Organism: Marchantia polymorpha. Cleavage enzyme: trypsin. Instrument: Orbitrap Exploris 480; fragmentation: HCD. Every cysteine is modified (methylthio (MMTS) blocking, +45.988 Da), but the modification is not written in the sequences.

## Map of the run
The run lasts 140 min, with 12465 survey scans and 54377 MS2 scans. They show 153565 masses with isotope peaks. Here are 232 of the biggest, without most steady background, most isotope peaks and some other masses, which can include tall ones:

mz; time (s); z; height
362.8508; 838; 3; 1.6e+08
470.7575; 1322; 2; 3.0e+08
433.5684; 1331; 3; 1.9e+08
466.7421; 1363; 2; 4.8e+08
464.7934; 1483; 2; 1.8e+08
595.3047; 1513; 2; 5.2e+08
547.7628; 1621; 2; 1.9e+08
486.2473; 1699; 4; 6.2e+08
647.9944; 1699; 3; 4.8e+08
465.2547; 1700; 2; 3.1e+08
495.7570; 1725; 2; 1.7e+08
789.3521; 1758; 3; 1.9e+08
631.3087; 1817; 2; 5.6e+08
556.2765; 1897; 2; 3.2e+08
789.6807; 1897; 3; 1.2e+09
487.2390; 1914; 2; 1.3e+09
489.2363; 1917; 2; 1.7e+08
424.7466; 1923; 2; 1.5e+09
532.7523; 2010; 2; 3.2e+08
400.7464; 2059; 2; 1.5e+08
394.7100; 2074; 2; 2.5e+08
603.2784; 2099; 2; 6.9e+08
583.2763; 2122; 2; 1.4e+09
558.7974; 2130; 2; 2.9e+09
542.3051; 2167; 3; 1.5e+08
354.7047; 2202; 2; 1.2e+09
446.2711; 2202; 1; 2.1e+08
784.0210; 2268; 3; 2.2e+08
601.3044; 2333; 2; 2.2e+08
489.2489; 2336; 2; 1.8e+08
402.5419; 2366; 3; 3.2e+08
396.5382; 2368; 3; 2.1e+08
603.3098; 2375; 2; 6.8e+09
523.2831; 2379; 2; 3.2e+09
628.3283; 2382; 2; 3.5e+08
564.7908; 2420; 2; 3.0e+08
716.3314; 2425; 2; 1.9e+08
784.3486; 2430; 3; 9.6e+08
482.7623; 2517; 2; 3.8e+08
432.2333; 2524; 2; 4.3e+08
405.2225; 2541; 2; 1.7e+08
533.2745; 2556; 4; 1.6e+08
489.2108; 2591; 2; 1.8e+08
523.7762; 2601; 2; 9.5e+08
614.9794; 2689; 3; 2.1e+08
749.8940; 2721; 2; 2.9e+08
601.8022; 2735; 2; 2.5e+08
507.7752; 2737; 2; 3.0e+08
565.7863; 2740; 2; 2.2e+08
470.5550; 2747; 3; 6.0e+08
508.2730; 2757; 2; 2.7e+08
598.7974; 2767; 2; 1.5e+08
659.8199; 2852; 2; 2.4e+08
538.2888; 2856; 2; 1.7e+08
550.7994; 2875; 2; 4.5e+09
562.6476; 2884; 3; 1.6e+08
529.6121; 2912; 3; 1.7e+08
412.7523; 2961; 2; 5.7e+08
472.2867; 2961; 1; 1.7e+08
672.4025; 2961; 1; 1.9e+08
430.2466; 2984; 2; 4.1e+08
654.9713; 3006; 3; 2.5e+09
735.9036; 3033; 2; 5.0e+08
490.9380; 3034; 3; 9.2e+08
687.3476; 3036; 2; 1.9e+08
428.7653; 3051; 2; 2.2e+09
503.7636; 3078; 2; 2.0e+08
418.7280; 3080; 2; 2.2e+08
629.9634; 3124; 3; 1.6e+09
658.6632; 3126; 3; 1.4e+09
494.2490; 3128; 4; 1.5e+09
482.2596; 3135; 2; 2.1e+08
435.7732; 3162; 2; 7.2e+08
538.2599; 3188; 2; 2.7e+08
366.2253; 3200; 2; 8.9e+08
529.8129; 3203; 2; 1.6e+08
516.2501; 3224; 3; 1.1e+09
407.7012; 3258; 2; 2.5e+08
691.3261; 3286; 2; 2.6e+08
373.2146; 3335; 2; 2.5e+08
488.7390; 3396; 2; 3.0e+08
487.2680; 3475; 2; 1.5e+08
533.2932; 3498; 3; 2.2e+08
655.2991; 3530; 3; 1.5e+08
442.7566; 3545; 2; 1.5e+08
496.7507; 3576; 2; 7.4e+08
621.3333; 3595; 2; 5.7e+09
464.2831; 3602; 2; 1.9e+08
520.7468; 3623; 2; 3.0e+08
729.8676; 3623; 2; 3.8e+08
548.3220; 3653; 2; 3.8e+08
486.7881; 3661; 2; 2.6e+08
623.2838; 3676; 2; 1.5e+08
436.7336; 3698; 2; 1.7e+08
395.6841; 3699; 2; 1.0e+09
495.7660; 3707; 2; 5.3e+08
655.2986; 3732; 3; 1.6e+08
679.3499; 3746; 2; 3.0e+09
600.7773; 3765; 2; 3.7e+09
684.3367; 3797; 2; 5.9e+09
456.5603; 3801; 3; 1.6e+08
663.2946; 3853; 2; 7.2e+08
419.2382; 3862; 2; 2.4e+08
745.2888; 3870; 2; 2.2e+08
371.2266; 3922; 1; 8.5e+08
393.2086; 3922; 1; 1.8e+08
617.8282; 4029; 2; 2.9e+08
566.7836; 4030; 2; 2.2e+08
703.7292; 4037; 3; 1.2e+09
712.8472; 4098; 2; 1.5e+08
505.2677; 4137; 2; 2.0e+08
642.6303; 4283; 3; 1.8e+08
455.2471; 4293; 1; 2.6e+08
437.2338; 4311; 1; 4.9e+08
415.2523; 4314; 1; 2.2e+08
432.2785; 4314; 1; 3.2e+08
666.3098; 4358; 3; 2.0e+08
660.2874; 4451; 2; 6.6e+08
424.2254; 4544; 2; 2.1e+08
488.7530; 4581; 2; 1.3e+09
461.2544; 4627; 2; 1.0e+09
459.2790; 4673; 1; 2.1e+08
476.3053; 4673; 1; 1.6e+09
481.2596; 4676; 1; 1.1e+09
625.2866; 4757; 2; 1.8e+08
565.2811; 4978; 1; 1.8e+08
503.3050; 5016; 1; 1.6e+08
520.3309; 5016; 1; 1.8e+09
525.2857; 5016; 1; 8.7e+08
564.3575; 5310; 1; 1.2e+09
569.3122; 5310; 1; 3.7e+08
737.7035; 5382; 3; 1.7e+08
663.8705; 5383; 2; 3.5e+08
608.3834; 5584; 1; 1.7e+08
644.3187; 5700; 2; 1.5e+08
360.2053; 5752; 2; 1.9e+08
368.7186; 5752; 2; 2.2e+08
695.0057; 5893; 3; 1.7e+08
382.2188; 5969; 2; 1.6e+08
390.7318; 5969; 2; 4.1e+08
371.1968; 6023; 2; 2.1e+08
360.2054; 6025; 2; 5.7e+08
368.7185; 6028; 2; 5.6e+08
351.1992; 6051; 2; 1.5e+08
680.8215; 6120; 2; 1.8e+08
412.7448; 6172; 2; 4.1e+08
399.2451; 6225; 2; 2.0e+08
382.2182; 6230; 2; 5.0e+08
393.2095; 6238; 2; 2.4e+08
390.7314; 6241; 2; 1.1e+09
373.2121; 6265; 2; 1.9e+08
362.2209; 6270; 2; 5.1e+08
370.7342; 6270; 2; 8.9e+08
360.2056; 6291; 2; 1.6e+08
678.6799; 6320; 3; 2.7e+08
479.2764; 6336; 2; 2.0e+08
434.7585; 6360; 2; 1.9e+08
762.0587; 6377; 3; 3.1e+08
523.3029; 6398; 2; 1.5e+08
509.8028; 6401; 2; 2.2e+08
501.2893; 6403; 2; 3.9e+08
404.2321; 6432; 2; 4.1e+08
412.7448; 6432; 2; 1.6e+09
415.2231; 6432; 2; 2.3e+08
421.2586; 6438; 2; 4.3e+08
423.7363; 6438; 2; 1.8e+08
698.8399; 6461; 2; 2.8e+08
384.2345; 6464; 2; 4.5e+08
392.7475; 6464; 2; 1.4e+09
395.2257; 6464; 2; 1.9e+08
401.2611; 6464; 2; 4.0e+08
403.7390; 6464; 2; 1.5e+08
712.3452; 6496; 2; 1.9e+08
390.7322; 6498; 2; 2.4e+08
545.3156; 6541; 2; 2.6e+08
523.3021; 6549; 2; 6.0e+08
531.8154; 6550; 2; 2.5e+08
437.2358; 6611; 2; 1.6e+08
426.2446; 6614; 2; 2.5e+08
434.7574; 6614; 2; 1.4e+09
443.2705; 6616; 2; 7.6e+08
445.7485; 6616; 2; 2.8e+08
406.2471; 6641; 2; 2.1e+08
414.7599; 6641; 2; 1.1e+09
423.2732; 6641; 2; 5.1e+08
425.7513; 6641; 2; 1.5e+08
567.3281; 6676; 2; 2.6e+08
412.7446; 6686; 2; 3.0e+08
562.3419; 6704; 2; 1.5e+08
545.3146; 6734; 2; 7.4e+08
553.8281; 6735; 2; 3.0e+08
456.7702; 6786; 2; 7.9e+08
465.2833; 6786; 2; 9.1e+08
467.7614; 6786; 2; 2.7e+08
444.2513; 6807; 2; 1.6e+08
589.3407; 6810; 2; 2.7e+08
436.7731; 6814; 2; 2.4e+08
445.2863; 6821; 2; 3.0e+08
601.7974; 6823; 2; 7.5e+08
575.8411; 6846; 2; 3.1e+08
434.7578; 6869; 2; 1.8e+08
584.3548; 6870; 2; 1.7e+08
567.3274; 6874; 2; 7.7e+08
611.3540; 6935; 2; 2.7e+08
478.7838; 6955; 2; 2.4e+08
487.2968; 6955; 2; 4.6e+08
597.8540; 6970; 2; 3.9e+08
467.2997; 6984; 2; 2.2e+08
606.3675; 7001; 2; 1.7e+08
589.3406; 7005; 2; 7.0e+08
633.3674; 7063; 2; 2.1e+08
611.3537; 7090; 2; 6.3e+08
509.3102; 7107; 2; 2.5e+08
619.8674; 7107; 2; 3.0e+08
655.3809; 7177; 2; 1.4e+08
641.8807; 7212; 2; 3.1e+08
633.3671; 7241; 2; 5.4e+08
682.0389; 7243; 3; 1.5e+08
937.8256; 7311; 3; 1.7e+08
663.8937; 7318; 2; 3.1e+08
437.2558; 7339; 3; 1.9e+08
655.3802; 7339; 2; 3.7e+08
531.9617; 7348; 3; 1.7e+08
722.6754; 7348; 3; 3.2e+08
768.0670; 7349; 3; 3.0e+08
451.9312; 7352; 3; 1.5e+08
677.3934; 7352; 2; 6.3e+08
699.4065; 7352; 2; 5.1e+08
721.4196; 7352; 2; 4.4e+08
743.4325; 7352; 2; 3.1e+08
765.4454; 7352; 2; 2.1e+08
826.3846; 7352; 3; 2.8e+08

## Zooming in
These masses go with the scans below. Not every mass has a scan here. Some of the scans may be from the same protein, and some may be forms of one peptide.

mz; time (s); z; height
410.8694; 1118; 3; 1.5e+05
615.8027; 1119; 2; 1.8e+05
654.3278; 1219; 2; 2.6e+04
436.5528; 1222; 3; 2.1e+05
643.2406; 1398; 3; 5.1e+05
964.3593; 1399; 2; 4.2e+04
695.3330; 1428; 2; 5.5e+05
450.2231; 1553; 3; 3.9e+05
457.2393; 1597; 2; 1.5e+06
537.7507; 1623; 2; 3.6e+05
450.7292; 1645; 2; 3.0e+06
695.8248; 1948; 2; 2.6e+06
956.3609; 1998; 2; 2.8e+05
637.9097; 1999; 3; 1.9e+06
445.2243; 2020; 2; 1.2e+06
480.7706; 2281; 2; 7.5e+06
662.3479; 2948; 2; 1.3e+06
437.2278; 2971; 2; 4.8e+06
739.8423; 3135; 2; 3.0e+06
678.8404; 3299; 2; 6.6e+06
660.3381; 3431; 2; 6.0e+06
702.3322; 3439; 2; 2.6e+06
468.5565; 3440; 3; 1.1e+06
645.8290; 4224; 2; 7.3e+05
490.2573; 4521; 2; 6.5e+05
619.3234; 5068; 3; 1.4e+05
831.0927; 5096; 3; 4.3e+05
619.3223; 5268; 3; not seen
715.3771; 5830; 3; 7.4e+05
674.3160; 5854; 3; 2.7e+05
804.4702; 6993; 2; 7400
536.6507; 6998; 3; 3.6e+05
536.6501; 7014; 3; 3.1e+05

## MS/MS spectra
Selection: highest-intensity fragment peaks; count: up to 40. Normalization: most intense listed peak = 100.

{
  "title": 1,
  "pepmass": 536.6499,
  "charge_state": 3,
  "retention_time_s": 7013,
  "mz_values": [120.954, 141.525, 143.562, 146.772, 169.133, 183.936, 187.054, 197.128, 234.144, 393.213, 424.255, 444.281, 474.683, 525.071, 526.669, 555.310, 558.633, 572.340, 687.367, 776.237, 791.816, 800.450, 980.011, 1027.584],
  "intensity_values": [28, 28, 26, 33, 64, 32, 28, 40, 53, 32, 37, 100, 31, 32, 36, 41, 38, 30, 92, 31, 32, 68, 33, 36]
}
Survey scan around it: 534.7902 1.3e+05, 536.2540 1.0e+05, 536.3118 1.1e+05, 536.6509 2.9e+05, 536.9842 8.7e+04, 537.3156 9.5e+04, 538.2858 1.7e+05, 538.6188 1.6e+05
Marked peaks:
mz,ion
234.144,y2 +SK
444.281,y4 +PI
572.340,y5 +Q
687.367,y6 +D
800.450,y7 +L
1027.584,y9 +NL
555.310,y5-NH3
169.133,PV-CO internal
197.128,PV internal
424.255,PVLN internal
Candidate: ASLPVLNLLDQPISK - 90%

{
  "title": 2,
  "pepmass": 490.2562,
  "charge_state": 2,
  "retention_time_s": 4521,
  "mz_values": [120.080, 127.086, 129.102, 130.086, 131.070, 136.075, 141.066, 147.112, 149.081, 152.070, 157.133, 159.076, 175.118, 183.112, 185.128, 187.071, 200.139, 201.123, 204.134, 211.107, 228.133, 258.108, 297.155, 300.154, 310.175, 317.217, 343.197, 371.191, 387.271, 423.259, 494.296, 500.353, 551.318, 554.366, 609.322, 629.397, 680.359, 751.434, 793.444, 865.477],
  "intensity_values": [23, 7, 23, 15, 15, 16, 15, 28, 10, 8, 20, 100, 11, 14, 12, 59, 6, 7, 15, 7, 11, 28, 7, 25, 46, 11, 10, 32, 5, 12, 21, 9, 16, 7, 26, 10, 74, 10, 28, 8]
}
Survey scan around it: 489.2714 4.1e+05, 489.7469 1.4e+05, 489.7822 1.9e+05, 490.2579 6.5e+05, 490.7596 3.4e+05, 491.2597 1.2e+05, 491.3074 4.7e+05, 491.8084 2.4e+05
Marked peaks:
mz,ion
147.112,y1 +K
310.175,y2 +Y
423.259,y3 +L
494.296,y4 +A
609.322,y5 +D
680.359,y6 +A
793.444,y7 +L
187.071,b2 +DA
300.154,b3 +L
371.191,b4 +A
129.102,y1-H2O
130.086,y1-NH3
159.076,a2
343.197,a4
157.133,AL-CO internal
185.128,AL internal
258.108,ADA internal
136.075,Imm-Y
Candidate: DALADALYK - 99%
Apparently also in the isolation window: LNSISFLGK/2 at m/z 489.78, with y2 204.134, b2 228.133, y3 317.217, y5 551.318, y7 751.434, y8 865.477

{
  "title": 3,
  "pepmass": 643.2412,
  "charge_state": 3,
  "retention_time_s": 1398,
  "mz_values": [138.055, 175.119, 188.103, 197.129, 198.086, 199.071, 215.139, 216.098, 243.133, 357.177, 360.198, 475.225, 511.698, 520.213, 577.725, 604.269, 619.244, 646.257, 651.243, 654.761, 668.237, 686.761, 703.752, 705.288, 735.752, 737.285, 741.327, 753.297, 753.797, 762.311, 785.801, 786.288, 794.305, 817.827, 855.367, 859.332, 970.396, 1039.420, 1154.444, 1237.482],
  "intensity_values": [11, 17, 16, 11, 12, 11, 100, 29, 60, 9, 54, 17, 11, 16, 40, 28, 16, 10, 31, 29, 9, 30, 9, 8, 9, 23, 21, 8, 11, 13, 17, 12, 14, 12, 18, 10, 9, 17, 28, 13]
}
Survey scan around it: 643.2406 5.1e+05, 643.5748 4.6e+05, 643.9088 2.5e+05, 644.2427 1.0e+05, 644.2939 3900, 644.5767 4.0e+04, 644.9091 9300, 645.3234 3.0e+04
Marked peaks:
mz,ion
175.119,y1 +R
360.198,y3 +GQ
475.225,y4 +D
604.269,y5 +E
741.327,y6 +H
855.367,y7 +N
970.396,y8 +D
735.752,y12^2
243.133,b2 +LE
357.177,b3 +N
1039.420,y9-H3PO4
520.213,y9-H3PO4^2
1154.444,y10-H3PO4
577.725,y10-H3PO4^2
651.243,y11-H3PO4^2
686.761,y12-H3PO4^2
703.752,y12-CH4SO^2
737.285,y13-H3PO4^2
794.305,y14-H3PO4^2
215.139,a2
188.103,NT-CO internal
198.086,NT-H2O internal
216.098,NT internal
Candidate: LENTAM[Oxidation]DS[Phospho]DNHEDGQR - 99%

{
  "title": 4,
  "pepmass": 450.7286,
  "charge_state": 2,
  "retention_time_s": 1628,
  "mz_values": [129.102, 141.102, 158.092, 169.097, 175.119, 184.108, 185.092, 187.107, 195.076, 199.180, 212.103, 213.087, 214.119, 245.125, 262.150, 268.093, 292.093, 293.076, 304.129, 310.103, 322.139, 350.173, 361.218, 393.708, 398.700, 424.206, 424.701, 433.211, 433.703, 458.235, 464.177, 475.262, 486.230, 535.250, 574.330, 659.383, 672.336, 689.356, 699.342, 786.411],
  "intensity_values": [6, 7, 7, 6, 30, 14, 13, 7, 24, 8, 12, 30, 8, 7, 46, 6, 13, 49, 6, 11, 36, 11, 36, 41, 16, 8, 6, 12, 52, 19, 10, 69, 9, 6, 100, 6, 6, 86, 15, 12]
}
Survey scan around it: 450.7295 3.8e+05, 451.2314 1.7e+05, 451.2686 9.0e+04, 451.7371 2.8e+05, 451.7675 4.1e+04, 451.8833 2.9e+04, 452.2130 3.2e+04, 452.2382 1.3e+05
Marked peaks:
mz,ion
175.119,y1 +R
262.150,y2 +S
361.218,y3 +V
475.262,y4 +N
574.330,y5 +V
689.356,y6 +D
786.411,y7 +P
393.708,y7^2
212.103,b2 +NP
158.092,y1-NH3
245.125,y2-NH3
458.235,y4-NH3
672.336,y6-NH3
195.076,b2-NH3
310.103,b3-NH3
184.108,a2
169.097,VS-H2O internal
185.092,PD-CO internal
187.107,VS internal
213.087,PD internal
214.119,VN internal
Candidate: NPDVNVSR - 99%

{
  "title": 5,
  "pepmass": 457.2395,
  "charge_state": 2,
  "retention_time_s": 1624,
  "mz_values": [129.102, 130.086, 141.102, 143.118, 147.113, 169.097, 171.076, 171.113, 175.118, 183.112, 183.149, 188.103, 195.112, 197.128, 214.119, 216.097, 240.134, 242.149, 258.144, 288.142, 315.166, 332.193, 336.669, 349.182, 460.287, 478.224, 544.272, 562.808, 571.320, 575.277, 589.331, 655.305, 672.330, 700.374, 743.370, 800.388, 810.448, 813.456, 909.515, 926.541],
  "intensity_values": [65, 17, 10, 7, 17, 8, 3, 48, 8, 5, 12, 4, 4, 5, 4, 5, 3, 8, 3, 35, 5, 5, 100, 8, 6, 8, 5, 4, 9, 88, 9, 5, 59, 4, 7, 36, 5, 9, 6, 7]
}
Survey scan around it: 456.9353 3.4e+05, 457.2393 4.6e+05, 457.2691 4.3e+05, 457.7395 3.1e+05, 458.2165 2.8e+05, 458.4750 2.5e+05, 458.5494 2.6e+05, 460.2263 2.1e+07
Marked peaks:
mz,ion
175.118,y1 +R
349.182,y3 +SS
478.224,y4 +E
575.277,y5 +P
288.142,y5^2
672.330,y6 +P
336.669,y6^2
743.370,y7 +A
800.388,y8 +G
171.113,b2 +LG
242.149,b3 +A
655.305,y6-NH3
143.118,a2
141.102,AP-CO internal
169.097,AP internal
195.112,PP internal
Candidate: LGAPPESSR - 99%
Apparently also in the isolation window: KVNTLIRPDGQK/3 at m/z 456.94, with y1 147.113, y3 332.193, y5 544.272, y6 700.374, y7 813.456, y8 926.541

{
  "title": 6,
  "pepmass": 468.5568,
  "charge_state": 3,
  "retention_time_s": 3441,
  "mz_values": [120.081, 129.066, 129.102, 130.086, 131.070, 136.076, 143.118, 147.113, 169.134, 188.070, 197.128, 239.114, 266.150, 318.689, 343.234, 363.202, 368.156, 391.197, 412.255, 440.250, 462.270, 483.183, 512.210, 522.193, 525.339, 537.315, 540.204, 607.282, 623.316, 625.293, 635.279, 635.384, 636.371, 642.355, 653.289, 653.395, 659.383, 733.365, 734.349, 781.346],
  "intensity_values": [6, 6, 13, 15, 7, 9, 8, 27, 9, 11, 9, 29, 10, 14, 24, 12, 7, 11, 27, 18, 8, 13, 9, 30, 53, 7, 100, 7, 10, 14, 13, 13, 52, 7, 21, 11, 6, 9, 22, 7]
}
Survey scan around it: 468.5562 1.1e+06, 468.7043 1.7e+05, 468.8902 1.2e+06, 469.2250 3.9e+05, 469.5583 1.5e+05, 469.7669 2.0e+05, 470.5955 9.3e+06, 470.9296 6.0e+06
Marked peaks:
mz,ion
147.113,y1 +K
343.234,y3 +PV
623.316,y5 +LS[Phospho]
239.114,b2 +HT
368.156,b3 +E
483.183,b4 +D
540.204,b5 +G
653.289,b6 +L
781.346,b7 +Q
129.102,y1-H2O
130.086,y1-NH3
412.255,y4-H3PO4
525.339,y5-H3PO4
653.395,y6-H3PO4
733.365,y6-H2O
734.349,y6-NH3
625.293,y11-NH3^2
522.193,b5-H2O
635.279,b6-H2O
512.210,a5
169.134,PV-CO internal
197.128,PV internal
Candidate: HTEDGLQLS[Phospho]PVK - 99%

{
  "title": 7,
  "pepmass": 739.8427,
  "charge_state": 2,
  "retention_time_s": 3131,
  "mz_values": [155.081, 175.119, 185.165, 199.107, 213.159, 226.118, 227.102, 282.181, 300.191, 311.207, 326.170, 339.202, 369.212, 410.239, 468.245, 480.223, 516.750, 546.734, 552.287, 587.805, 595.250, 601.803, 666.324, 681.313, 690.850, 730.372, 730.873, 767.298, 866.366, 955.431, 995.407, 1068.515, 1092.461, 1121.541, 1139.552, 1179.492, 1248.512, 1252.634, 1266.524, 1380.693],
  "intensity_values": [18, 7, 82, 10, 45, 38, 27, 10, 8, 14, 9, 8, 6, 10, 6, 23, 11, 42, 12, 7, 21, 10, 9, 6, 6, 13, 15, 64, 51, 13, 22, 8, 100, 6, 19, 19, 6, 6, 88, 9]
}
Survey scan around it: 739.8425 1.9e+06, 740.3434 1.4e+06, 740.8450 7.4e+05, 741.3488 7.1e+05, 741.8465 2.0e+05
Marked peaks:
mz,ion
175.119,y1 +R
480.223,y4 +SSM
595.250,y5 +D
767.298,y7 +GD
866.366,y8 +V
995.407,y9 +E
1092.461,y10 +P
546.734,y10^2
1179.492,y11 +S
1266.524,y12 +S
213.159,b2 +LV
300.191,b3 +S
1248.512,y12-H2O
282.181,b3-H2O
369.212,b4-H2O
185.165,a2
199.107,PE-CO internal
227.102,PE internal
326.170,PEV internal
Candidate: LVSSPEVGDDSSMR - 99%

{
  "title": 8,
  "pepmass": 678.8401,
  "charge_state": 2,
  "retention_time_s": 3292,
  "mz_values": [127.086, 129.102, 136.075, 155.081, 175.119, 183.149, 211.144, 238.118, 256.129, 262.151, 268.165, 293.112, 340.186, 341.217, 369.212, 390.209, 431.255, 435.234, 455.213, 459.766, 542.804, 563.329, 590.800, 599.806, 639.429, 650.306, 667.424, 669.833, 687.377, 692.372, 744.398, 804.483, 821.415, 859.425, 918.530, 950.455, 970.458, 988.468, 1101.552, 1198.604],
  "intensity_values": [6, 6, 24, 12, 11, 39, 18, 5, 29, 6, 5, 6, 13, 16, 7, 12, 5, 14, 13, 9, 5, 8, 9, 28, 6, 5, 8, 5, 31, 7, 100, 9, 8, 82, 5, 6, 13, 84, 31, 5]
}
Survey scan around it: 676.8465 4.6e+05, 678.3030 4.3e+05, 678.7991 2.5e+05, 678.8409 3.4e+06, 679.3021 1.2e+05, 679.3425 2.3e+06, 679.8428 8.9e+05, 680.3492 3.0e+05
Marked peaks:
mz,ion
175.119,y1 +R
262.151,y2 +S
390.209,y3 +Q
687.377,y6 +PSI
744.398,y7 +G
859.425,y8 +D
988.468,y9 +E
1101.552,y10 +L
1198.604,y11 +P
599.806,y11^2
256.129,b3 +TGP
369.212,b4 +L
970.458,y9-H2O
590.800,y11-H2O^2
238.118,b3-H2O
341.217,a4
669.833,p-H2O^2
127.086,GP-CO internal
155.081,GP internal
183.149,PL-CO internal
211.144,PL internal
268.165,GPL internal
340.186,PLE internal
455.213,PLED internal
Candidate: TGPLEDGPSIQSR - 99%

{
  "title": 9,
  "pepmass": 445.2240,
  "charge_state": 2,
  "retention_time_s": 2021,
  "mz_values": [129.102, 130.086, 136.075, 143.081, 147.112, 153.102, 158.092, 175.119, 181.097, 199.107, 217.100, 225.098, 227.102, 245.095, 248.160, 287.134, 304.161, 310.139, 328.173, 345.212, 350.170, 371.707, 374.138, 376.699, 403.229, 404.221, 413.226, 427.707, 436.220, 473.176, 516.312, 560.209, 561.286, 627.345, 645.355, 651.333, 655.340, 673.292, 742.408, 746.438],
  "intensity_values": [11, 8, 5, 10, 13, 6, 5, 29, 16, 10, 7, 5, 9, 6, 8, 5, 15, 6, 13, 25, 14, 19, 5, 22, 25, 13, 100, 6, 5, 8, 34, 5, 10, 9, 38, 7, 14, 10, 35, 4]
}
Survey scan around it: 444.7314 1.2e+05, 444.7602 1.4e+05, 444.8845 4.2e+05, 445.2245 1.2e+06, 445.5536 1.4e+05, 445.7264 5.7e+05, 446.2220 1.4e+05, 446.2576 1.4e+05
Marked peaks:
mz,ion
175.119,y1 +R
304.161,y2 +E
403.229,y3 +V
516.312,y4 +I
645.355,y5 +E
742.408,y6 +P
371.707,y6^2
245.095,b2 +M[Oxidation]P
374.138,b3 +E
158.092,y1-NH3
287.134,y2-NH3
627.345,y5-H2O
181.097,b2-CH4SO
310.139,b3-CH4SO
651.333,b6-CH4SO
217.100,a2
413.226,p-CH4SO^2
436.220,p-H2O^2
Candidate: M[Oxidation]PEIVER - 99%

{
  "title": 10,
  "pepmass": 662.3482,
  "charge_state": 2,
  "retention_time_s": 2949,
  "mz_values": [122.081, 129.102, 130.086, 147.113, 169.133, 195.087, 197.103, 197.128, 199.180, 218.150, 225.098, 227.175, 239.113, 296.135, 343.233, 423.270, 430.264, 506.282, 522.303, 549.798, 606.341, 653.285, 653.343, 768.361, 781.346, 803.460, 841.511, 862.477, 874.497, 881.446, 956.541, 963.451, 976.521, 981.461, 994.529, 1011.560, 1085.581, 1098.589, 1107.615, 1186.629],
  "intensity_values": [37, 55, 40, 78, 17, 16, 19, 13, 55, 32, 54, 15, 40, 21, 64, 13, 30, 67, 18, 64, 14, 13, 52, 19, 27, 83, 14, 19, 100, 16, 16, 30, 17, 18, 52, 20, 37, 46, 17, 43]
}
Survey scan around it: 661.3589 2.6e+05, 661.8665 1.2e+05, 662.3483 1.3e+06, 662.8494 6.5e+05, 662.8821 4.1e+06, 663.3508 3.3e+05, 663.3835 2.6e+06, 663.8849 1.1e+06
Compared with scan 6, this peptide measures about 79.97 Da lighter. Shared peaks include scan 6's b2, b6, b7, y1 and y3.
Marked peaks:
mz,ion
147.113,y1 +K
343.233,y3 +PV
430.264,y4 +S
841.511,y8
956.541,y9 +D
1085.581,y10 +E
1186.629,y11 +T
239.113,b2 +HT
653.285,b6
781.346,b7 +Q
981.461,b9 +LS
129.102,y1-H2O
130.086,y1-NH3
963.451,b9-H2O
653.343,p-H2O^2
Candidate: HTEDGLQLSPVK - 99%
Apparently also in the isolation window: LISHAGSLTNLAK/2 at m/z 662.88, with y2 218.150, b2 227.175, b5 522.303, y8 803.460, y9 874.497, b10 994.529, y10 1011.560, y11 1098.589, b11 1107.615

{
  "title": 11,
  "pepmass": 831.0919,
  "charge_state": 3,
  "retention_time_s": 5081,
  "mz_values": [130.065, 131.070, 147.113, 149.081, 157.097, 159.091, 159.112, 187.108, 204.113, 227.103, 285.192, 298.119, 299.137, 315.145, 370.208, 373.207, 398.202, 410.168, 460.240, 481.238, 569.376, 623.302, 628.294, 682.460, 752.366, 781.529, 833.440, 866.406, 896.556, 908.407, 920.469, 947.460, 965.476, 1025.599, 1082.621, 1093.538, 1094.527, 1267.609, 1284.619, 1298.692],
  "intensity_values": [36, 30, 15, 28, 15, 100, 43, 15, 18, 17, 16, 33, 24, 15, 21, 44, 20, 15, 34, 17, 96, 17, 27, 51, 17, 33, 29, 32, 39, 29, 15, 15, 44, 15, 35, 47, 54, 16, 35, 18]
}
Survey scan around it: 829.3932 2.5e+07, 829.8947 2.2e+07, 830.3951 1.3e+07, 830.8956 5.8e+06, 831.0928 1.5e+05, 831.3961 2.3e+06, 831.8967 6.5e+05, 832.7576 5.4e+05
Marked peaks:
mz,ion
569.376,y5
285.192,y5^2
682.460,y6 +L
781.529,y7 +V
896.556,y8 +D
1025.599,y9 +E
1082.621,y10 +G
1298.692,y12 +DT
187.108,b2 +SV
866.406,b8
965.476,b9 +V
947.460,b9-H2O
159.112,a2
Candidate: SVPSHEQTVEVDTGEDVLPVVVR - 99%

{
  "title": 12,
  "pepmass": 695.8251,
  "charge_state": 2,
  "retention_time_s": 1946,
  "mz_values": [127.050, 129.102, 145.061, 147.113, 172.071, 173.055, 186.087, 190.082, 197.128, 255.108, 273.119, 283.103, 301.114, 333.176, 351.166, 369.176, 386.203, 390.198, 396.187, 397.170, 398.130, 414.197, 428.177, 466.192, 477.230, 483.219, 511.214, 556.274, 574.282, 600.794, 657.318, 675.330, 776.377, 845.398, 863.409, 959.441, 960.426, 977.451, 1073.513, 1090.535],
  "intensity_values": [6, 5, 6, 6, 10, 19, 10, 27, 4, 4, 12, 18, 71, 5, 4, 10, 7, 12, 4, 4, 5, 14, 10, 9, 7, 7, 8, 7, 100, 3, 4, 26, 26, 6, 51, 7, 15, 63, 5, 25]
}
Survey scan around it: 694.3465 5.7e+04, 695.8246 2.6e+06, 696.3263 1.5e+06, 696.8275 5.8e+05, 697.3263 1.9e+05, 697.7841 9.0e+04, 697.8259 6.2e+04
Marked peaks:
mz,ion
147.113,y1 +K
333.176,y3 +GE
390.198,y4 +G
477.230,y5 +S
574.282,y6 +P
675.330,y7 +T
776.377,y8 +T
863.409,y9 +S
977.451,y10 +N
1090.535,y11 +L
173.055,b2 +N[Deamidated]G
301.114,b3 +Q
414.197,b4 +L
129.102,y1-H2O
556.274,y6-H2O
657.318,y7-H2O
845.398,y9-H2O
959.441,y10-H2O
960.426,y10-NH3
1073.513,y11-NH3
600.794,y12-H2O^2
283.103,b3-H2O
396.187,b4-H2O
397.170,b4-NH3
511.214,b5-NH3
145.061,a2
273.119,a3
386.203,a4
186.087,GQ internal
428.177,PSGGE internal
Candidate: N[Deamidated]GQLNSTTPSGGEK - 95%

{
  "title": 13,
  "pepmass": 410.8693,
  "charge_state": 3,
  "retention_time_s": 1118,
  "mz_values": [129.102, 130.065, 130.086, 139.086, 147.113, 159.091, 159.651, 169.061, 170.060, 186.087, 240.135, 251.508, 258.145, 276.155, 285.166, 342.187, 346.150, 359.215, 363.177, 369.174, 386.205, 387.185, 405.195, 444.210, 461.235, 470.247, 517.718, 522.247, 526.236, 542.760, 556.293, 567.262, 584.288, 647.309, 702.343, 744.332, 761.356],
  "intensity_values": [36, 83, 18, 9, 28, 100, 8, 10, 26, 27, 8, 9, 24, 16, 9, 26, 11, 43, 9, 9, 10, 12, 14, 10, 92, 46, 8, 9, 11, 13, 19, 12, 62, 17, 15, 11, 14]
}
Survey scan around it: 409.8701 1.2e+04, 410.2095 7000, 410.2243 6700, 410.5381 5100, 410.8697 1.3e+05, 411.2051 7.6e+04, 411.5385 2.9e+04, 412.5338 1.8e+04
Marked peaks:
mz,ion
147.113,y1 +K
276.155,y2 +E
461.235,y4 +GQ
647.309,y5 +W
761.356,y6 +N
285.166,b2 +RQ
342.187,b3 +G
470.247,b4 +Q
584.288,b5 +N
129.102,y1-H2O
130.086,y1-NH3
258.145,y2-H2O
386.205,y3-H2O
387.185,y3-NH3
444.210,y4-NH3
744.332,y6-NH3
567.262,b5-NH3
556.293,a5
405.195,p-NH3^3
186.087,QG internal
159.091,Imm-W
Candidate: RQGQNWGQEK - 99%

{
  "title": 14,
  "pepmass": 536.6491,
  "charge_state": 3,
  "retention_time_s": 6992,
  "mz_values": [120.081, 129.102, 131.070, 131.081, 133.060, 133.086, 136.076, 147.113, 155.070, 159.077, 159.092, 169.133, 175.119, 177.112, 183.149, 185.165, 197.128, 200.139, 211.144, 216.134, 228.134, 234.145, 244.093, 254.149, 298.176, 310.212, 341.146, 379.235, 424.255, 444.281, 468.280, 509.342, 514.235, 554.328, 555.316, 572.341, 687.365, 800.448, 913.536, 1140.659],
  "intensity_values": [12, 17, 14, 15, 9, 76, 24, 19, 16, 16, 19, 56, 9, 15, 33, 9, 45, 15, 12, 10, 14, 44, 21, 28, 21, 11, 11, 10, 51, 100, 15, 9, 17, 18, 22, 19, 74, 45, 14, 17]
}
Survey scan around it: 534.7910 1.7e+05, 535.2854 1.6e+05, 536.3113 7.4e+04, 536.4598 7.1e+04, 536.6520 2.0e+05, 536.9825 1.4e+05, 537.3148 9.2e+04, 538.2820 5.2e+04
The same precursor as scan 1 and at about the same time. Shared peaks include that scan's y2, y4, y5, y6 and y7.
Marked peaks:
mz,ion
147.113,y1 +K
234.145,y2 +S
444.281,y4 +PI
572.341,y5 +Q
687.365,y6 +D
800.448,y7 +L
913.536,y8 +L
1140.659,y10 +LN
159.077,b2 +AS
468.280,b5 +LPV
129.102,y1-H2O
216.134,y2-H2O
554.328,y5-H2O
555.316,y5-NH3
254.149,b3-H2O
131.081,a2
169.133,PV-CO internal
183.149,LP-CO internal
197.128,PV internal
200.139,LN-CO internal
211.144,LP internal
228.134,LN internal
244.093,DQ internal
298.176,SLP internal
310.212,LPV internal
341.146,DQP internal
424.255,PVLN internal
Candidate: ASLPVLNLLDQPISK - 99%

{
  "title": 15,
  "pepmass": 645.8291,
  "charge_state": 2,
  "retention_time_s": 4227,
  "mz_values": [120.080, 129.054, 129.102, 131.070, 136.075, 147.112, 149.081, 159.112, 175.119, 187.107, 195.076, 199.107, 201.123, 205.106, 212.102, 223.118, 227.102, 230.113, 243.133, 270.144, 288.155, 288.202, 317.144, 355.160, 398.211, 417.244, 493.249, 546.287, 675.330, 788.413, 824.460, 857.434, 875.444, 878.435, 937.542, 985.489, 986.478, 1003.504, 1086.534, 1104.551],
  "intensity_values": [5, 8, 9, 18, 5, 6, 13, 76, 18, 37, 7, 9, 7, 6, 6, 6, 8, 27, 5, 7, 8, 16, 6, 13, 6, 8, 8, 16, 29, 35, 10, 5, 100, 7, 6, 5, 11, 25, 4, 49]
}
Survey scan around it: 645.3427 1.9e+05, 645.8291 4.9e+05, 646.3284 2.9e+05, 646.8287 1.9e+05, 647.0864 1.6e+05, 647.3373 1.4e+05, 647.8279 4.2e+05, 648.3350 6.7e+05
Marked peaks:
mz,ion
175.119,y1 +R
288.202,y2 +I
417.244,y3 +E
546.287,y4 +E
675.330,y5 +E
788.413,y6 +L
875.444,y7 +S
1003.504,y8 +Q
1104.551,y9 +T
187.107,b2 +SV
288.155,b3 +T
857.434,y7-H2O
985.489,y8-H2O
986.478,y8-NH3
493.249,y8-H2O^2
1086.534,y9-H2O
270.144,b3-H2O
159.112,a2
201.123,VT internal
212.102,TQ-H2O internal
230.113,TQ internal
243.133,LE internal
317.144,TQS internal
Candidate: SVTQSLEEEIR - 99%

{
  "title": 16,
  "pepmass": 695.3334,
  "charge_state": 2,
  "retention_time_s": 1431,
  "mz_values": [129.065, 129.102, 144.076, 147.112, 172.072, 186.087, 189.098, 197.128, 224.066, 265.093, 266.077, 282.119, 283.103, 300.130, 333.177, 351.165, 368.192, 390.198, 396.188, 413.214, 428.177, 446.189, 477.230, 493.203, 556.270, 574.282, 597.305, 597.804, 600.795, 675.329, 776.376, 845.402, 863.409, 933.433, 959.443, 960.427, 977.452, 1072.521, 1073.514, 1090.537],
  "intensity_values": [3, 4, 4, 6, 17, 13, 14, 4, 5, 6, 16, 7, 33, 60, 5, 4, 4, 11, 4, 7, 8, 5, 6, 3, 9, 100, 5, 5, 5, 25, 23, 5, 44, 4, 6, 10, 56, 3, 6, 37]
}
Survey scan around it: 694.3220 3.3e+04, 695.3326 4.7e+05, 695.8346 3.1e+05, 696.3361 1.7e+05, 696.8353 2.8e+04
Relative to scan 12, the neutral mass is about 0.98 Da lighter. The peaks in common include that scan's y4, y5, y6, y7, y8, y9, y10 and y11. Moved by the same mass: scan 12's b2 to 172.072, b3 to 300.130, b4 to 413.214.
Marked peaks:
mz,ion
147.112,y1 +K
333.177,y3 +GE
390.198,y4 +G
477.230,y5 +S
574.282,y6 +P
675.329,y7 +T
776.376,y8 +T
863.409,y9 +S
977.452,y10 +N
1090.537,y11 +L
172.072,b2 +NG
300.130,b3 +Q
413.214,b4 +L
129.102,y1-H2O
556.270,y6-H2O
845.402,y9-H2O
959.443,y10-H2O
960.427,y10-NH3
1072.521,y11-H2O
1073.514,y11-NH3
600.795,y12-H2O^2
282.119,b3-H2O
283.103,b3-NH3
396.188,b4-NH3
144.076,a2
186.087,GQ internal
428.177,PSGGE internal
Candidate: NGQLNSTTPSGGEK - 99%

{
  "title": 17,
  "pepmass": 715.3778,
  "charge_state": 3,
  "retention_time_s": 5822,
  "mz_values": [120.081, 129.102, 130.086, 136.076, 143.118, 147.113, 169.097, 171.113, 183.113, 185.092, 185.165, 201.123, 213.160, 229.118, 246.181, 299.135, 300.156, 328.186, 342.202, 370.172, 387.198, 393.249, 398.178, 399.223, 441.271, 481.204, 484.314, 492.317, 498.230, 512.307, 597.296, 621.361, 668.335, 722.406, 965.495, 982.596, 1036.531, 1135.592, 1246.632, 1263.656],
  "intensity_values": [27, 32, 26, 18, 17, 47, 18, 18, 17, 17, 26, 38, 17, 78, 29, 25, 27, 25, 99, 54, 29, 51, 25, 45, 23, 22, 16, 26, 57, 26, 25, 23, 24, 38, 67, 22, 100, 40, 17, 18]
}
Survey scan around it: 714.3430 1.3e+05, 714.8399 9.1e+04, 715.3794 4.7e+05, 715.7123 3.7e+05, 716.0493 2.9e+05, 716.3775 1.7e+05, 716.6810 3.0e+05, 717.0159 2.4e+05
Marked peaks:
mz,ion
147.113,y1 +K
246.181,y2 +V
393.249,y3 +F
492.317,y4 +V
621.361,y5 +E
722.406,y6 +T
965.495,y8 +NE
1036.531,y9 +A
1135.592,y10 +V
1263.656,y11 +Q
229.118,b2 +LD
342.202,b3 +I
441.271,b4 +V
512.307,b5 +A
129.102,y1-H2O
130.086,y1-NH3
1246.632,y11-NH3
201.123,a2
484.314,a5
143.118,VA-CO internal
169.097,AP internal
171.113,VA internal
185.092,PS internal
185.165,IV-CO internal
213.160,IV internal
299.135,PSN internal
328.186,DIV internal
370.172,APSN internal
399.223,DIVA internal
498.230,PSNAQ internal
597.296,PSNAQV internal
120.081,Imm-F
Candidate: LDIVAPSNAQVANETEVFVK - 99%

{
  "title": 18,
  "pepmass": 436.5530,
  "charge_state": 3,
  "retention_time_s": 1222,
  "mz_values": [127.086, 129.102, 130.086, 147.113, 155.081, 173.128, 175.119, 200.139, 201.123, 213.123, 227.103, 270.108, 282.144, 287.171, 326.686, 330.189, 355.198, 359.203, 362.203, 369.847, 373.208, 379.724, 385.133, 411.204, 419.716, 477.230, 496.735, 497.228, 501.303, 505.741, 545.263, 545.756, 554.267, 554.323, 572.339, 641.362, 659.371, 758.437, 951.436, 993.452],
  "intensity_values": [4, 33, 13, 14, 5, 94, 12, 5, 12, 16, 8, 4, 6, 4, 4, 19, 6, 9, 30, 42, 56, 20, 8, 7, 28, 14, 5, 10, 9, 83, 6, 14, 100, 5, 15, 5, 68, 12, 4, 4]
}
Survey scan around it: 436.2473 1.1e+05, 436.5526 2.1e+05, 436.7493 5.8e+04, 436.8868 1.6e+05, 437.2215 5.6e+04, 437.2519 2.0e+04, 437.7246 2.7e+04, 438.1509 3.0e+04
Marked peaks:
mz,ion
175.119,y1 +R
359.203,y3 +PS
326.686,y5^2 +HR
362.203,y6^2 +A
419.716,y7^2 +D
477.230,y8^2 +D
505.741,y9^2 +G
554.267,y10^2 +P
369.847,y10^3
201.123,b2 +SI
355.198,b4 +PG
411.204,y7-NH3^2
993.452,y9-NH3
496.735,y9-H2O^2
497.228,y9-NH3^2
545.263,y10-H2O^2
545.756,y10-NH3^2
173.128,a2
127.086,PG-CO internal
155.081,PG internal
270.108,PGD internal
385.133,PGDD internal
Candidate: SIPGDDAHRPSR - 99%

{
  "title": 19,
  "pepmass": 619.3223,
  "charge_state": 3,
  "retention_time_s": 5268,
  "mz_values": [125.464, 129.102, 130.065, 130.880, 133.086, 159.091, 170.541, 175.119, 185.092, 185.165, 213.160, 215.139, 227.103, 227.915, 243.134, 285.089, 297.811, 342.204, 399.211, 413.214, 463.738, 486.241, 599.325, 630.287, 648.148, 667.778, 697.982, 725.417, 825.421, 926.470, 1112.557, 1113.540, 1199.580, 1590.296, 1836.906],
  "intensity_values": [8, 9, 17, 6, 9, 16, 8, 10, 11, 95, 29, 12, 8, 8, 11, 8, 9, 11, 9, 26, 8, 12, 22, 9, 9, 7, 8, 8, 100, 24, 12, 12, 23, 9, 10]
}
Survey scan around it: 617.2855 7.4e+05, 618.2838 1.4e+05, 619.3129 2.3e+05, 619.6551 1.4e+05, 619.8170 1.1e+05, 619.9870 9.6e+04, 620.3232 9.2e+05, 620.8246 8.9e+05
Marked peaks:
mz,ion
175.119,y1 +R
399.211,y3 +SH
486.241,y4 +S
599.325,y5 +L
825.421,y7 +PE
413.214,y7^2
926.470,y8 +T
463.738,y8^2
1112.557,y9 +W
1199.580,y10 +S
213.160,b2 +LV
342.204,b3 +E
185.165,a2
215.139,LT internal
227.103,PE internal
243.134,EL internal
159.091,Imm-W
Candidate: LVELTTSWTPELSSHR - 99%

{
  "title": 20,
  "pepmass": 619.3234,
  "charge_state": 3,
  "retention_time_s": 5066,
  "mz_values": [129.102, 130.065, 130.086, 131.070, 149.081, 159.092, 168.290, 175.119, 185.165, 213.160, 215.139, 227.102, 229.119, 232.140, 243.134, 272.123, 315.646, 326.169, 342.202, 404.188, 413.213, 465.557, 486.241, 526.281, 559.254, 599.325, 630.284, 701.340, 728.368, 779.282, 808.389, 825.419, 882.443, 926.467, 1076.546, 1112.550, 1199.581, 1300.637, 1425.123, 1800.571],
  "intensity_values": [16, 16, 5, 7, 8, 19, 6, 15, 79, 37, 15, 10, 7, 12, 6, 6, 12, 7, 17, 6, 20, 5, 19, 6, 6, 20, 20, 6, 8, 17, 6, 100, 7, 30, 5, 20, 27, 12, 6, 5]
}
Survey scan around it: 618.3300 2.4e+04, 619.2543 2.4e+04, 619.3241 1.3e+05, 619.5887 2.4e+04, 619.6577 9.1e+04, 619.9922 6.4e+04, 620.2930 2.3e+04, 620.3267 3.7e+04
Same precursor as scan 19, but 3 min earlier. The peaks in common include that scan's y1, y4, y5, y7, y7^2, y8, y9 and y10.
Marked peaks:
mz,ion
175.119,y1 +R
486.241,y4 +SSH
599.325,y5 +L
728.368,y6 +E
825.419,y7 +P
413.213,y7^2
926.467,y8 +T
1112.550,y9 +W
1199.581,y10 +S
1300.637,y11 +T
701.340,y12^2 +T
213.160,b2 +LV
342.202,b3 +E
808.389,y7-NH3
185.165,a2
215.139,LT internal
227.102,PE internal
229.119,VE internal
243.134,EL internal
159.092,Imm-W
Candidate: LVELTTSWTPELSSHR - 99%

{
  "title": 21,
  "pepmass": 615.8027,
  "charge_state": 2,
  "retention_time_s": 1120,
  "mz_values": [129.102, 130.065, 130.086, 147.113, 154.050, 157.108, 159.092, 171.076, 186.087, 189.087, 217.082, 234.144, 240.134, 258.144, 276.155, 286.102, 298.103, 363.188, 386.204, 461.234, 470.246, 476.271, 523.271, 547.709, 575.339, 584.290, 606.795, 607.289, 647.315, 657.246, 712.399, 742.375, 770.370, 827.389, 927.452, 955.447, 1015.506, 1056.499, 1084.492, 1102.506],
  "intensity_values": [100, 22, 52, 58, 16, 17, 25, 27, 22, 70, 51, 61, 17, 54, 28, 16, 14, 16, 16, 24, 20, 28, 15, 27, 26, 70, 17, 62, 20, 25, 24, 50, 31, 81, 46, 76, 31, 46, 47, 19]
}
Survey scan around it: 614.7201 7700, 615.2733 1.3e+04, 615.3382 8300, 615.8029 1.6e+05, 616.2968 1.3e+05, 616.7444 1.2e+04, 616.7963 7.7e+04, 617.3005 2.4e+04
Same neutral mass as scan 13, in a different charge state and at about the same time. Recurring here: scan 13's b4, b5, y1, y2, y4 and y5.
Marked peaks:
mz,ion
147.113,y1 +K
276.155,y2 +E
461.234,y4 +GQ
647.315,y5 +W
470.246,b4
584.290,b5 +N
770.370,b6 +W
827.389,b7 +G
955.447,b8 +Q
1084.492,b9 +E
129.102,y1-H2O
130.086,y1-NH3
258.144,y2-H2O
386.204,y3-H2O
742.375,a6
927.452,a8
1056.499,a9
606.795,p-H2O^2
607.289,p-NH3^2
186.087,QG internal
159.092,Imm-W
Candidate: RQGQNWGQEK - 99%

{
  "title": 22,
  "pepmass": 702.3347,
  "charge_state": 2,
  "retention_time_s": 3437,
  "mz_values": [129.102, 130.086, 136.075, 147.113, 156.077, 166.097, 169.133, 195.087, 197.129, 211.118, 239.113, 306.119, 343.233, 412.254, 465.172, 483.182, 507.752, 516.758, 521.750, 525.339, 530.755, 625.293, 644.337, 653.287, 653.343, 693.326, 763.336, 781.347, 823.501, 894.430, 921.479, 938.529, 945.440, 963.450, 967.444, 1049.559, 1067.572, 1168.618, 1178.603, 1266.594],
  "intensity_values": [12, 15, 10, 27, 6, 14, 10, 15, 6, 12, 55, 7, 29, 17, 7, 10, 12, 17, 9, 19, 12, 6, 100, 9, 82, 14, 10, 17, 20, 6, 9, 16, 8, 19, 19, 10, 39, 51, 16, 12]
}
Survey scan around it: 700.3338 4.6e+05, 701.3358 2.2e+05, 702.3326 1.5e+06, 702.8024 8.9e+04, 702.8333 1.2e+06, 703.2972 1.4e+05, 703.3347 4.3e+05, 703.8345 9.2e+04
The same neutral mass as scan 6, in a different charge state and at about the same time. Shared peaks include that scan's b2, b4, b6, b7, y1 and y3.
Marked peaks:
mz,ion
147.113,y1 +K
343.233,y3 +PV
921.479,y8
1266.594,y11 +TED
239.113,b2 +HT
483.182,b4 +ED
653.287,b6 +GL
781.347,b7 +Q
894.430,b8 +L
129.102,y1-H2O
130.086,y1-NH3
412.254,y4-H3PO4
525.339,y5-H3PO4
823.501,y8-H3PO4
938.529,y9-H3PO4
1067.572,y10-H3PO4
1168.618,y11-H3PO4
625.293,y11-NH3^2
465.172,b4-H2O
763.336,b7-H2O
963.450,b9-H3PO4
530.755,b10-H3PO4^2
211.118,a2
653.343,p-H3PO4^2
693.326,p-H2O^2
169.133,PV-CO internal
197.129,PV internal
Candidate: HTEDGLQLS[Phospho]PVK - 90%

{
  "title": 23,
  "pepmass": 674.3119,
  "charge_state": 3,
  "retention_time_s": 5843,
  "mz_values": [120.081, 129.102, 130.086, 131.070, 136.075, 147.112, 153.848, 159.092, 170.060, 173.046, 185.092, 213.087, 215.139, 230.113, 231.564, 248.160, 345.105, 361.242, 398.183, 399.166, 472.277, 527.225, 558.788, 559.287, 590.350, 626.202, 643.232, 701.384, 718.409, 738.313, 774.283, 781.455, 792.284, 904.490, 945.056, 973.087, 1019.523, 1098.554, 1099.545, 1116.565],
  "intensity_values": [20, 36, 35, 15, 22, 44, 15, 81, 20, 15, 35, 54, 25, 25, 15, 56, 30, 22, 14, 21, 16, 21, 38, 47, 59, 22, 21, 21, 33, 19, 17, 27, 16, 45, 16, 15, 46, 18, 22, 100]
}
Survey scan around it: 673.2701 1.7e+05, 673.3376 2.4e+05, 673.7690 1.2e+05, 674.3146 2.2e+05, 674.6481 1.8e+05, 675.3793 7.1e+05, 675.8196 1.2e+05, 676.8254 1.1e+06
Marked peaks:
mz,ion
147.112,y1 +K
248.160,y2 +T
361.242,y3 +L
590.350,y5 +TQ
718.409,y6 +Q
904.490,y7 +W
1019.523,y8 +D
1116.565,y9 +P
558.788,y9^2
792.284,b8
129.102,y1-H2O
130.086,y1-NH3
472.277,y4-NH3
701.384,y6-NH3
1098.554,y9-H2O
1099.545,y9-NH3
185.092,PD-CO internal
213.087,PD internal
215.139,LT internal
230.113,QT internal
345.105,DND internal
399.166,PDW internal
527.225,PDWQ internal
159.092,Imm-W
559.287,y9^2+i
Candidate: GTDNDAMSLPDWQTQLTK - 98%

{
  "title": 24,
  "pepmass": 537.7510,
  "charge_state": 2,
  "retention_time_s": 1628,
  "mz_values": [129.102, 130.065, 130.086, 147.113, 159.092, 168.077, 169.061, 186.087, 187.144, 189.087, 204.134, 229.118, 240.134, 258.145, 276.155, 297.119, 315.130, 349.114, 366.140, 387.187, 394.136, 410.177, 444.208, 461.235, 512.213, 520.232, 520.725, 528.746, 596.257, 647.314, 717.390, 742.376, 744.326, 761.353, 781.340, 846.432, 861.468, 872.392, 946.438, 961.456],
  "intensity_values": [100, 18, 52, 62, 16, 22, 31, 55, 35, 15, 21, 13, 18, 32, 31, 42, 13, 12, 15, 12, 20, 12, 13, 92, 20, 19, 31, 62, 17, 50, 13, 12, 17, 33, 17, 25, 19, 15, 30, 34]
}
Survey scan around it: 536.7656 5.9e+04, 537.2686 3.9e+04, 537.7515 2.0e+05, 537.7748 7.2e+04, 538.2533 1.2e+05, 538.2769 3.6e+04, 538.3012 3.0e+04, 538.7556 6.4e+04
Against scan 13, the neutral mass is about 156.10 Da lighter. Shared peaks include scan 13's y1, y2, y4, y5 and y6. Shifted by that mass: that scan's b3 to 186.087 (b2 here).
Marked peaks:
mz,ion
147.113,y1 +K
276.155,y2 +E
461.235,y4 +GQ
647.314,y5 +W
761.353,y6 +N
946.438,y8 +GQ
186.087,b2 +QG
129.102,y1-H2O
130.086,y1-NH3
258.145,y2-H2O
387.187,y3-NH3
444.208,y4-NH3
744.326,y6-NH3
872.392,y7-NH3
168.077,b2-H2O
169.061,b2-NH3
297.119,b3-NH3
410.177,b4-H2O
596.257,b5-H2O
781.340,b7-H2O
528.746,p-H2O^2
315.130,GQE internal
159.092,Imm-W
Candidate: QGQNWGQEK - 99%

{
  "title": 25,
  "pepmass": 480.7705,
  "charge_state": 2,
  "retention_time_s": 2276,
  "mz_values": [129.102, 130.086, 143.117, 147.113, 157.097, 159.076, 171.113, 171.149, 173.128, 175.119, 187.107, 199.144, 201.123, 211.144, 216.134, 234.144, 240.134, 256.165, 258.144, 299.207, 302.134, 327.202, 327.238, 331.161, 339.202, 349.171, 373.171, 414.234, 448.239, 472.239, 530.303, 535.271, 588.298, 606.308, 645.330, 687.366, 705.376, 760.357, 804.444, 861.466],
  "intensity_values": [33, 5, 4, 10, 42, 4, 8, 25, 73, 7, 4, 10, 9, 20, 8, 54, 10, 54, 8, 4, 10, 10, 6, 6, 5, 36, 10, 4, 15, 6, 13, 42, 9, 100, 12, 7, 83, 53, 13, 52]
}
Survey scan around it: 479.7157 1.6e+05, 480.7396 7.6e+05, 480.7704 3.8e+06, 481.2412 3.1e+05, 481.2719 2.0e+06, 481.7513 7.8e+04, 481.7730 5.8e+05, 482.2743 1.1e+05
Marked peaks:
mz,ion
147.113,y1 +K
234.144,y2 +S
349.171,y3 +D
448.239,y4 +V
535.271,y5 +S
606.308,y6 +A
705.376,y7 +V
804.444,y8 +V
861.466,y9 +G
157.097,b2 +VG
256.165,b3 +V
130.086,y1-NH3
216.134,y2-H2O
331.161,y3-H2O
588.298,y6-H2O
687.366,y7-H2O
129.102,a2
143.117,VA-CO internal
159.076,AS internal
171.113,VA internal
171.149,VV-CO internal
187.107,SV internal
199.144,VV internal
240.134,VAS-H2O internal
258.144,VAS internal
302.134,SVD internal
327.202,GVVA internal
373.171,ASVD internal
Candidate: VGVVASVDSK - 99%

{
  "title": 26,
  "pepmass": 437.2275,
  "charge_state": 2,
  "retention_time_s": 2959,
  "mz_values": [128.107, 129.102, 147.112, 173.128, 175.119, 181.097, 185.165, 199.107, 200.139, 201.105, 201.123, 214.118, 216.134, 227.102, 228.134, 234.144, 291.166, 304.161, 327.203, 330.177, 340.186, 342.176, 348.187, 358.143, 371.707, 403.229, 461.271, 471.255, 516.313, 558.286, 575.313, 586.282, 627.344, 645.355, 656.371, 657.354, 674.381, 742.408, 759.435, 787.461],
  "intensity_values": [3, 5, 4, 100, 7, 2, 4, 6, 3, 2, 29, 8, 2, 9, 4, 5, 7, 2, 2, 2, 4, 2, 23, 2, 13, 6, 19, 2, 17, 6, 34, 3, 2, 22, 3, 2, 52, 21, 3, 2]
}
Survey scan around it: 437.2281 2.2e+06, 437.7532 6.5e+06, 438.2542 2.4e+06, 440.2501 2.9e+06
Relative to scan 9, this peptide measures about 15.99 Da lighter. Recurring here: that scan's y1, y2, y3, y4, y5, y6 and y6^2. Shifted by that mass: scan 9's b3 to 358.143.
Marked peaks:
mz,ion
175.119,y1 +R
304.161,y2 +E
403.229,y3 +V
516.313,y4 +I
645.355,y5 +E
742.408,y6 +P
371.707,y6^2
358.143,b3 +MPE
627.344,y5-H2O
201.105,a2
340.186,PEI internal
Candidate: MPEIVER - 99%

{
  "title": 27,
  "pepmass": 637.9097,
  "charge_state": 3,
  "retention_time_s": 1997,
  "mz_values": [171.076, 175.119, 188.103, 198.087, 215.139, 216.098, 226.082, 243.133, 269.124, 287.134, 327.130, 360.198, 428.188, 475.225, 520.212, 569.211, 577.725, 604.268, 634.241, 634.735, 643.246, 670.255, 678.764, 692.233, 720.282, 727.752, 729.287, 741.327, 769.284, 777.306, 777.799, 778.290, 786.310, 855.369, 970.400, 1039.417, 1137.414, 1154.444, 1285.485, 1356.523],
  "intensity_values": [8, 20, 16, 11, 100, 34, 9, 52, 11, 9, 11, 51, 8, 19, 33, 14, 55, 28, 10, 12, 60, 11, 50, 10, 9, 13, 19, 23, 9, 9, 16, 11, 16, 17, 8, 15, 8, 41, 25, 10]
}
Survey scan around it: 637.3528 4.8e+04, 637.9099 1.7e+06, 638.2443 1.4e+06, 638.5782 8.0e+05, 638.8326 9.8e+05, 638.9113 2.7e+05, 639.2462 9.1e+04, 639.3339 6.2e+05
Compared with scan 3, the neutral mass is about 15.99 Da lighter. The peaks in common include that scan's b2, y1, y3, y4, y5, y6, y7 and y8. Shifted by that mass, divided by the ion's charge: that scan's y12^2 to 727.752.
Marked peaks:
mz,ion
175.119,y1 +R
360.198,y3 +GQ
475.225,y4 +D
604.268,y5 +E
741.327,y6 +H
855.369,y7 +N
428.188,y7^2
970.400,y8 +D
692.233,y11^2 +MDS[Phospho]
727.752,y12^2 +A
243.133,b2 +LE
1039.417,y9-H3PO4
520.212,y9-H3PO4^2
1154.444,y10-H3PO4
577.725,y10-H3PO4^2
1285.485,y11-H3PO4
643.246,y11-H3PO4^2
1356.523,y12-H3PO4
678.764,y12-H3PO4^2
729.287,y13-H3PO4^2
786.310,y14-H3PO4^2
215.139,a2
188.103,NT-CO internal
198.087,NT-H2O internal
216.098,NT internal
269.124,NTA-H2O internal
287.134,NTA internal
Candidate: LENTAMDS[Phospho]DNHEDGQR - 99%

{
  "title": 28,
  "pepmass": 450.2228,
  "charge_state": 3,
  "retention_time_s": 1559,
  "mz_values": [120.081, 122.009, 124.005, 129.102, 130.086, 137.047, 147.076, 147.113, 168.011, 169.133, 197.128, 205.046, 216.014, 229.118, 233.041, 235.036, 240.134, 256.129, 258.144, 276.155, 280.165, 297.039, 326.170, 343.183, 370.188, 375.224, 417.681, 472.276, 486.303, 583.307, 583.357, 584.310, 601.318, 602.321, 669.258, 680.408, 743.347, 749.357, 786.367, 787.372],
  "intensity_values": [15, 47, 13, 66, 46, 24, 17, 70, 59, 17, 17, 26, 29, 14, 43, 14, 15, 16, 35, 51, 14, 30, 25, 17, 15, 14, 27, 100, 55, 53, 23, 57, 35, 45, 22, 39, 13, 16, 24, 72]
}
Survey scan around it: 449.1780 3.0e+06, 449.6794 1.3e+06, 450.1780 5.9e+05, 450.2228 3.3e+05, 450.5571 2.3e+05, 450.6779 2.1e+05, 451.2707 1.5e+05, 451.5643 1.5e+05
Marked peaks:
mz,ion
486.303,y4
583.357,y5 +P
680.408,y6 +P
669.258,b6
147.076,a2
Candidate: SSQDHNPPPLTR - 90%

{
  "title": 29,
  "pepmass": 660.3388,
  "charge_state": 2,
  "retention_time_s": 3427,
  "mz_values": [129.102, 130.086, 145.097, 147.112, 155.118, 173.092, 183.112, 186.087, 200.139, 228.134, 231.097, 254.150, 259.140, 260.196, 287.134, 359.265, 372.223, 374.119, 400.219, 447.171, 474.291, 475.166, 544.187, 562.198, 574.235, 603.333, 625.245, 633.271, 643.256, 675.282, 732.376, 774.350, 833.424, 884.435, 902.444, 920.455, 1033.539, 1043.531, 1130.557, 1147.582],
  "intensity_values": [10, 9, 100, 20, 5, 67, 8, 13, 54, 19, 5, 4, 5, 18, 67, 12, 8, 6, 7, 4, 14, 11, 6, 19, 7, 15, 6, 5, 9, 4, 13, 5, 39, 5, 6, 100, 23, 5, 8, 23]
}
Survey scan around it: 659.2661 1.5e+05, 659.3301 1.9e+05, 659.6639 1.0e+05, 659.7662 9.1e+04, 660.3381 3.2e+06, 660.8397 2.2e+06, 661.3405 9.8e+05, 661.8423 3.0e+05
Marked peaks:
mz,ion
147.112,y1 +K
260.196,y2 +I
359.265,y3 +V
474.291,y4 +D
603.333,y5 +E
732.376,y6 +E
833.424,y7 +T
920.455,y8 +S
1033.539,y9 +L
1147.582,y10 +N
173.092,b2 +TA
287.134,b3 +N
400.219,b4 +L
129.102,y1-H2O
130.086,y1-NH3
902.444,y8-H2O
1130.557,y10-NH3
145.097,a2
259.140,a3
372.223,a4
186.087,AN internal
200.139,NL-CO internal
228.134,NL internal
231.097,TE internal
374.119,EED internal
447.171,STEE internal
475.166,TEED internal
Candidate: TANLSTEEDVIK - 99%

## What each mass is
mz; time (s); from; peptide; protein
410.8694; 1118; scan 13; RQGQNWGQEK; Coilin (A0AAF6BL53)
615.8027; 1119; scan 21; RQGQNWGQEK; Coilin (A0AAF6BL53)
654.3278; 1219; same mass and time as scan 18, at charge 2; SIPGDDAHRPSR; Coilin (A0AAF6BL53)
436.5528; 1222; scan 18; SIPGDDAHRPSR; Coilin (A0AAF6BL53)
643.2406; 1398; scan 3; LENTAM[Oxidation]DS[Phospho]DNHEDGQR; Coilin (A0AAF6BL53)
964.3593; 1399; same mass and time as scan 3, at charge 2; LENTAM[Oxidation]DS[Phospho]DNHEDGQR; Coilin (A0AAF6BL53)
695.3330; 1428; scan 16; NGQLNSTTPSGGEK; Coilin (A0AAF6BL53)
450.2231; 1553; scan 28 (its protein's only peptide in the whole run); SSQDHNPPPLTR; BHLH domain-containing protein (A0A176WAL9) (rests on one peptide)
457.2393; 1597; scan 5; LGAPPESSR; Coilin (A0AAF6BL53)
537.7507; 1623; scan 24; QGQNWGQEK; Coilin (A0AAF6BL53)
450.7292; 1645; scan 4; NPDVNVSR; Coilin (A0AAF6BL53)
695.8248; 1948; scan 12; N[Deamidated]GQLNSTTPSGGEK; Coilin (A0AAF6BL53)
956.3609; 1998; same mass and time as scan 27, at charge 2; LENTAMDS[Phospho]DNHEDGQR; Coilin (A0AAF6BL53)
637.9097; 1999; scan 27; LENTAMDS[Phospho]DNHEDGQR; Coilin (A0AAF6BL53)
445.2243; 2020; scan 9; M[Oxidation]PEIVER; Coilin (A0AAF6BL53)
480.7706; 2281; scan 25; VGVVASVDSK; Coilin (A0AAF6BL53)
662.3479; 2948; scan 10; HTEDGLQLSPVK; Coilin (A0AAF6BL53)
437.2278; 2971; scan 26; MPEIVER; Coilin (A0AAF6BL53)
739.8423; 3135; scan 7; LVSSPEVGDDSSMR; Coilin (A0AAF6BL53)
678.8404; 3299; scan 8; TGPLEDGPSIQSR; Coilin (A0AAF6BL53)
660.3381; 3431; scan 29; TANLSTEEDVIK; Coilin (A0AAF6BL53)
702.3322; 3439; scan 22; HTEDGLQLS[Phospho]PVK; Coilin (A0AAF6BL53)
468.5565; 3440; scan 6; HTEDGLQLS[Phospho]PVK; Coilin (A0AAF6BL53)
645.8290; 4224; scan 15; SVTQSLEEEIR; tripeptidyl-peptidase II (A0A176VXA7)
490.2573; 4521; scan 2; DALADALYK; tripeptidyl-peptidase II (A0A176VXA7)
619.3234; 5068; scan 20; LVELTTSWTPELSSHR; Coilin (A0AAF6BL53)
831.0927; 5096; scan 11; SVPSHEQTVEVDTGEDVLPVVVR; Coilin (A0AAF6BL53)
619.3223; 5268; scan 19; LVELTTSWTPELSSHR; Coilin (A0AAF6BL53)
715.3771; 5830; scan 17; LDIVAPSNAQVANETEVFVK; Coilin (A0AAF6BL53)
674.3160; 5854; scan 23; GTDNDAMSLPDWQTQLTK; Coilin (A0AAF6BL53)
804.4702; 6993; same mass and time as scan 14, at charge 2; ASLPVLNLLDQPISK; Coilin (A0AAF6BL53)
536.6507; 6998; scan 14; ASLPVLNLLDQPISK; Coilin (A0AAF6BL53)
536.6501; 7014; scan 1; ASLPVLNLLDQPISK; Coilin (A0AAF6BL53)

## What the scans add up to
- Scans 1, 3, 4, 5, 6, 7, 8, 9, 10, 11, 12, 13, 14, 16, 17, 18, 19, 20, 21, 22, 23, 24, 25, 26, 27 and 29: 18 peptides of Coilin (Mp_5g22520, A0AAF6BL53). These scans cover residues 328-347, 370-378, 390-419, 441-452, 471-505, 525-549, 605-630, 710-749 and 757-788 of its 844 residues.
- Scans 2 and 15: 2 peptides of tripeptidyl-peptidase II (AXG93_2415s1050, A0A176VXA7). These scans cover residues 1078-1088 and 1203-1211 of its 1364 residues.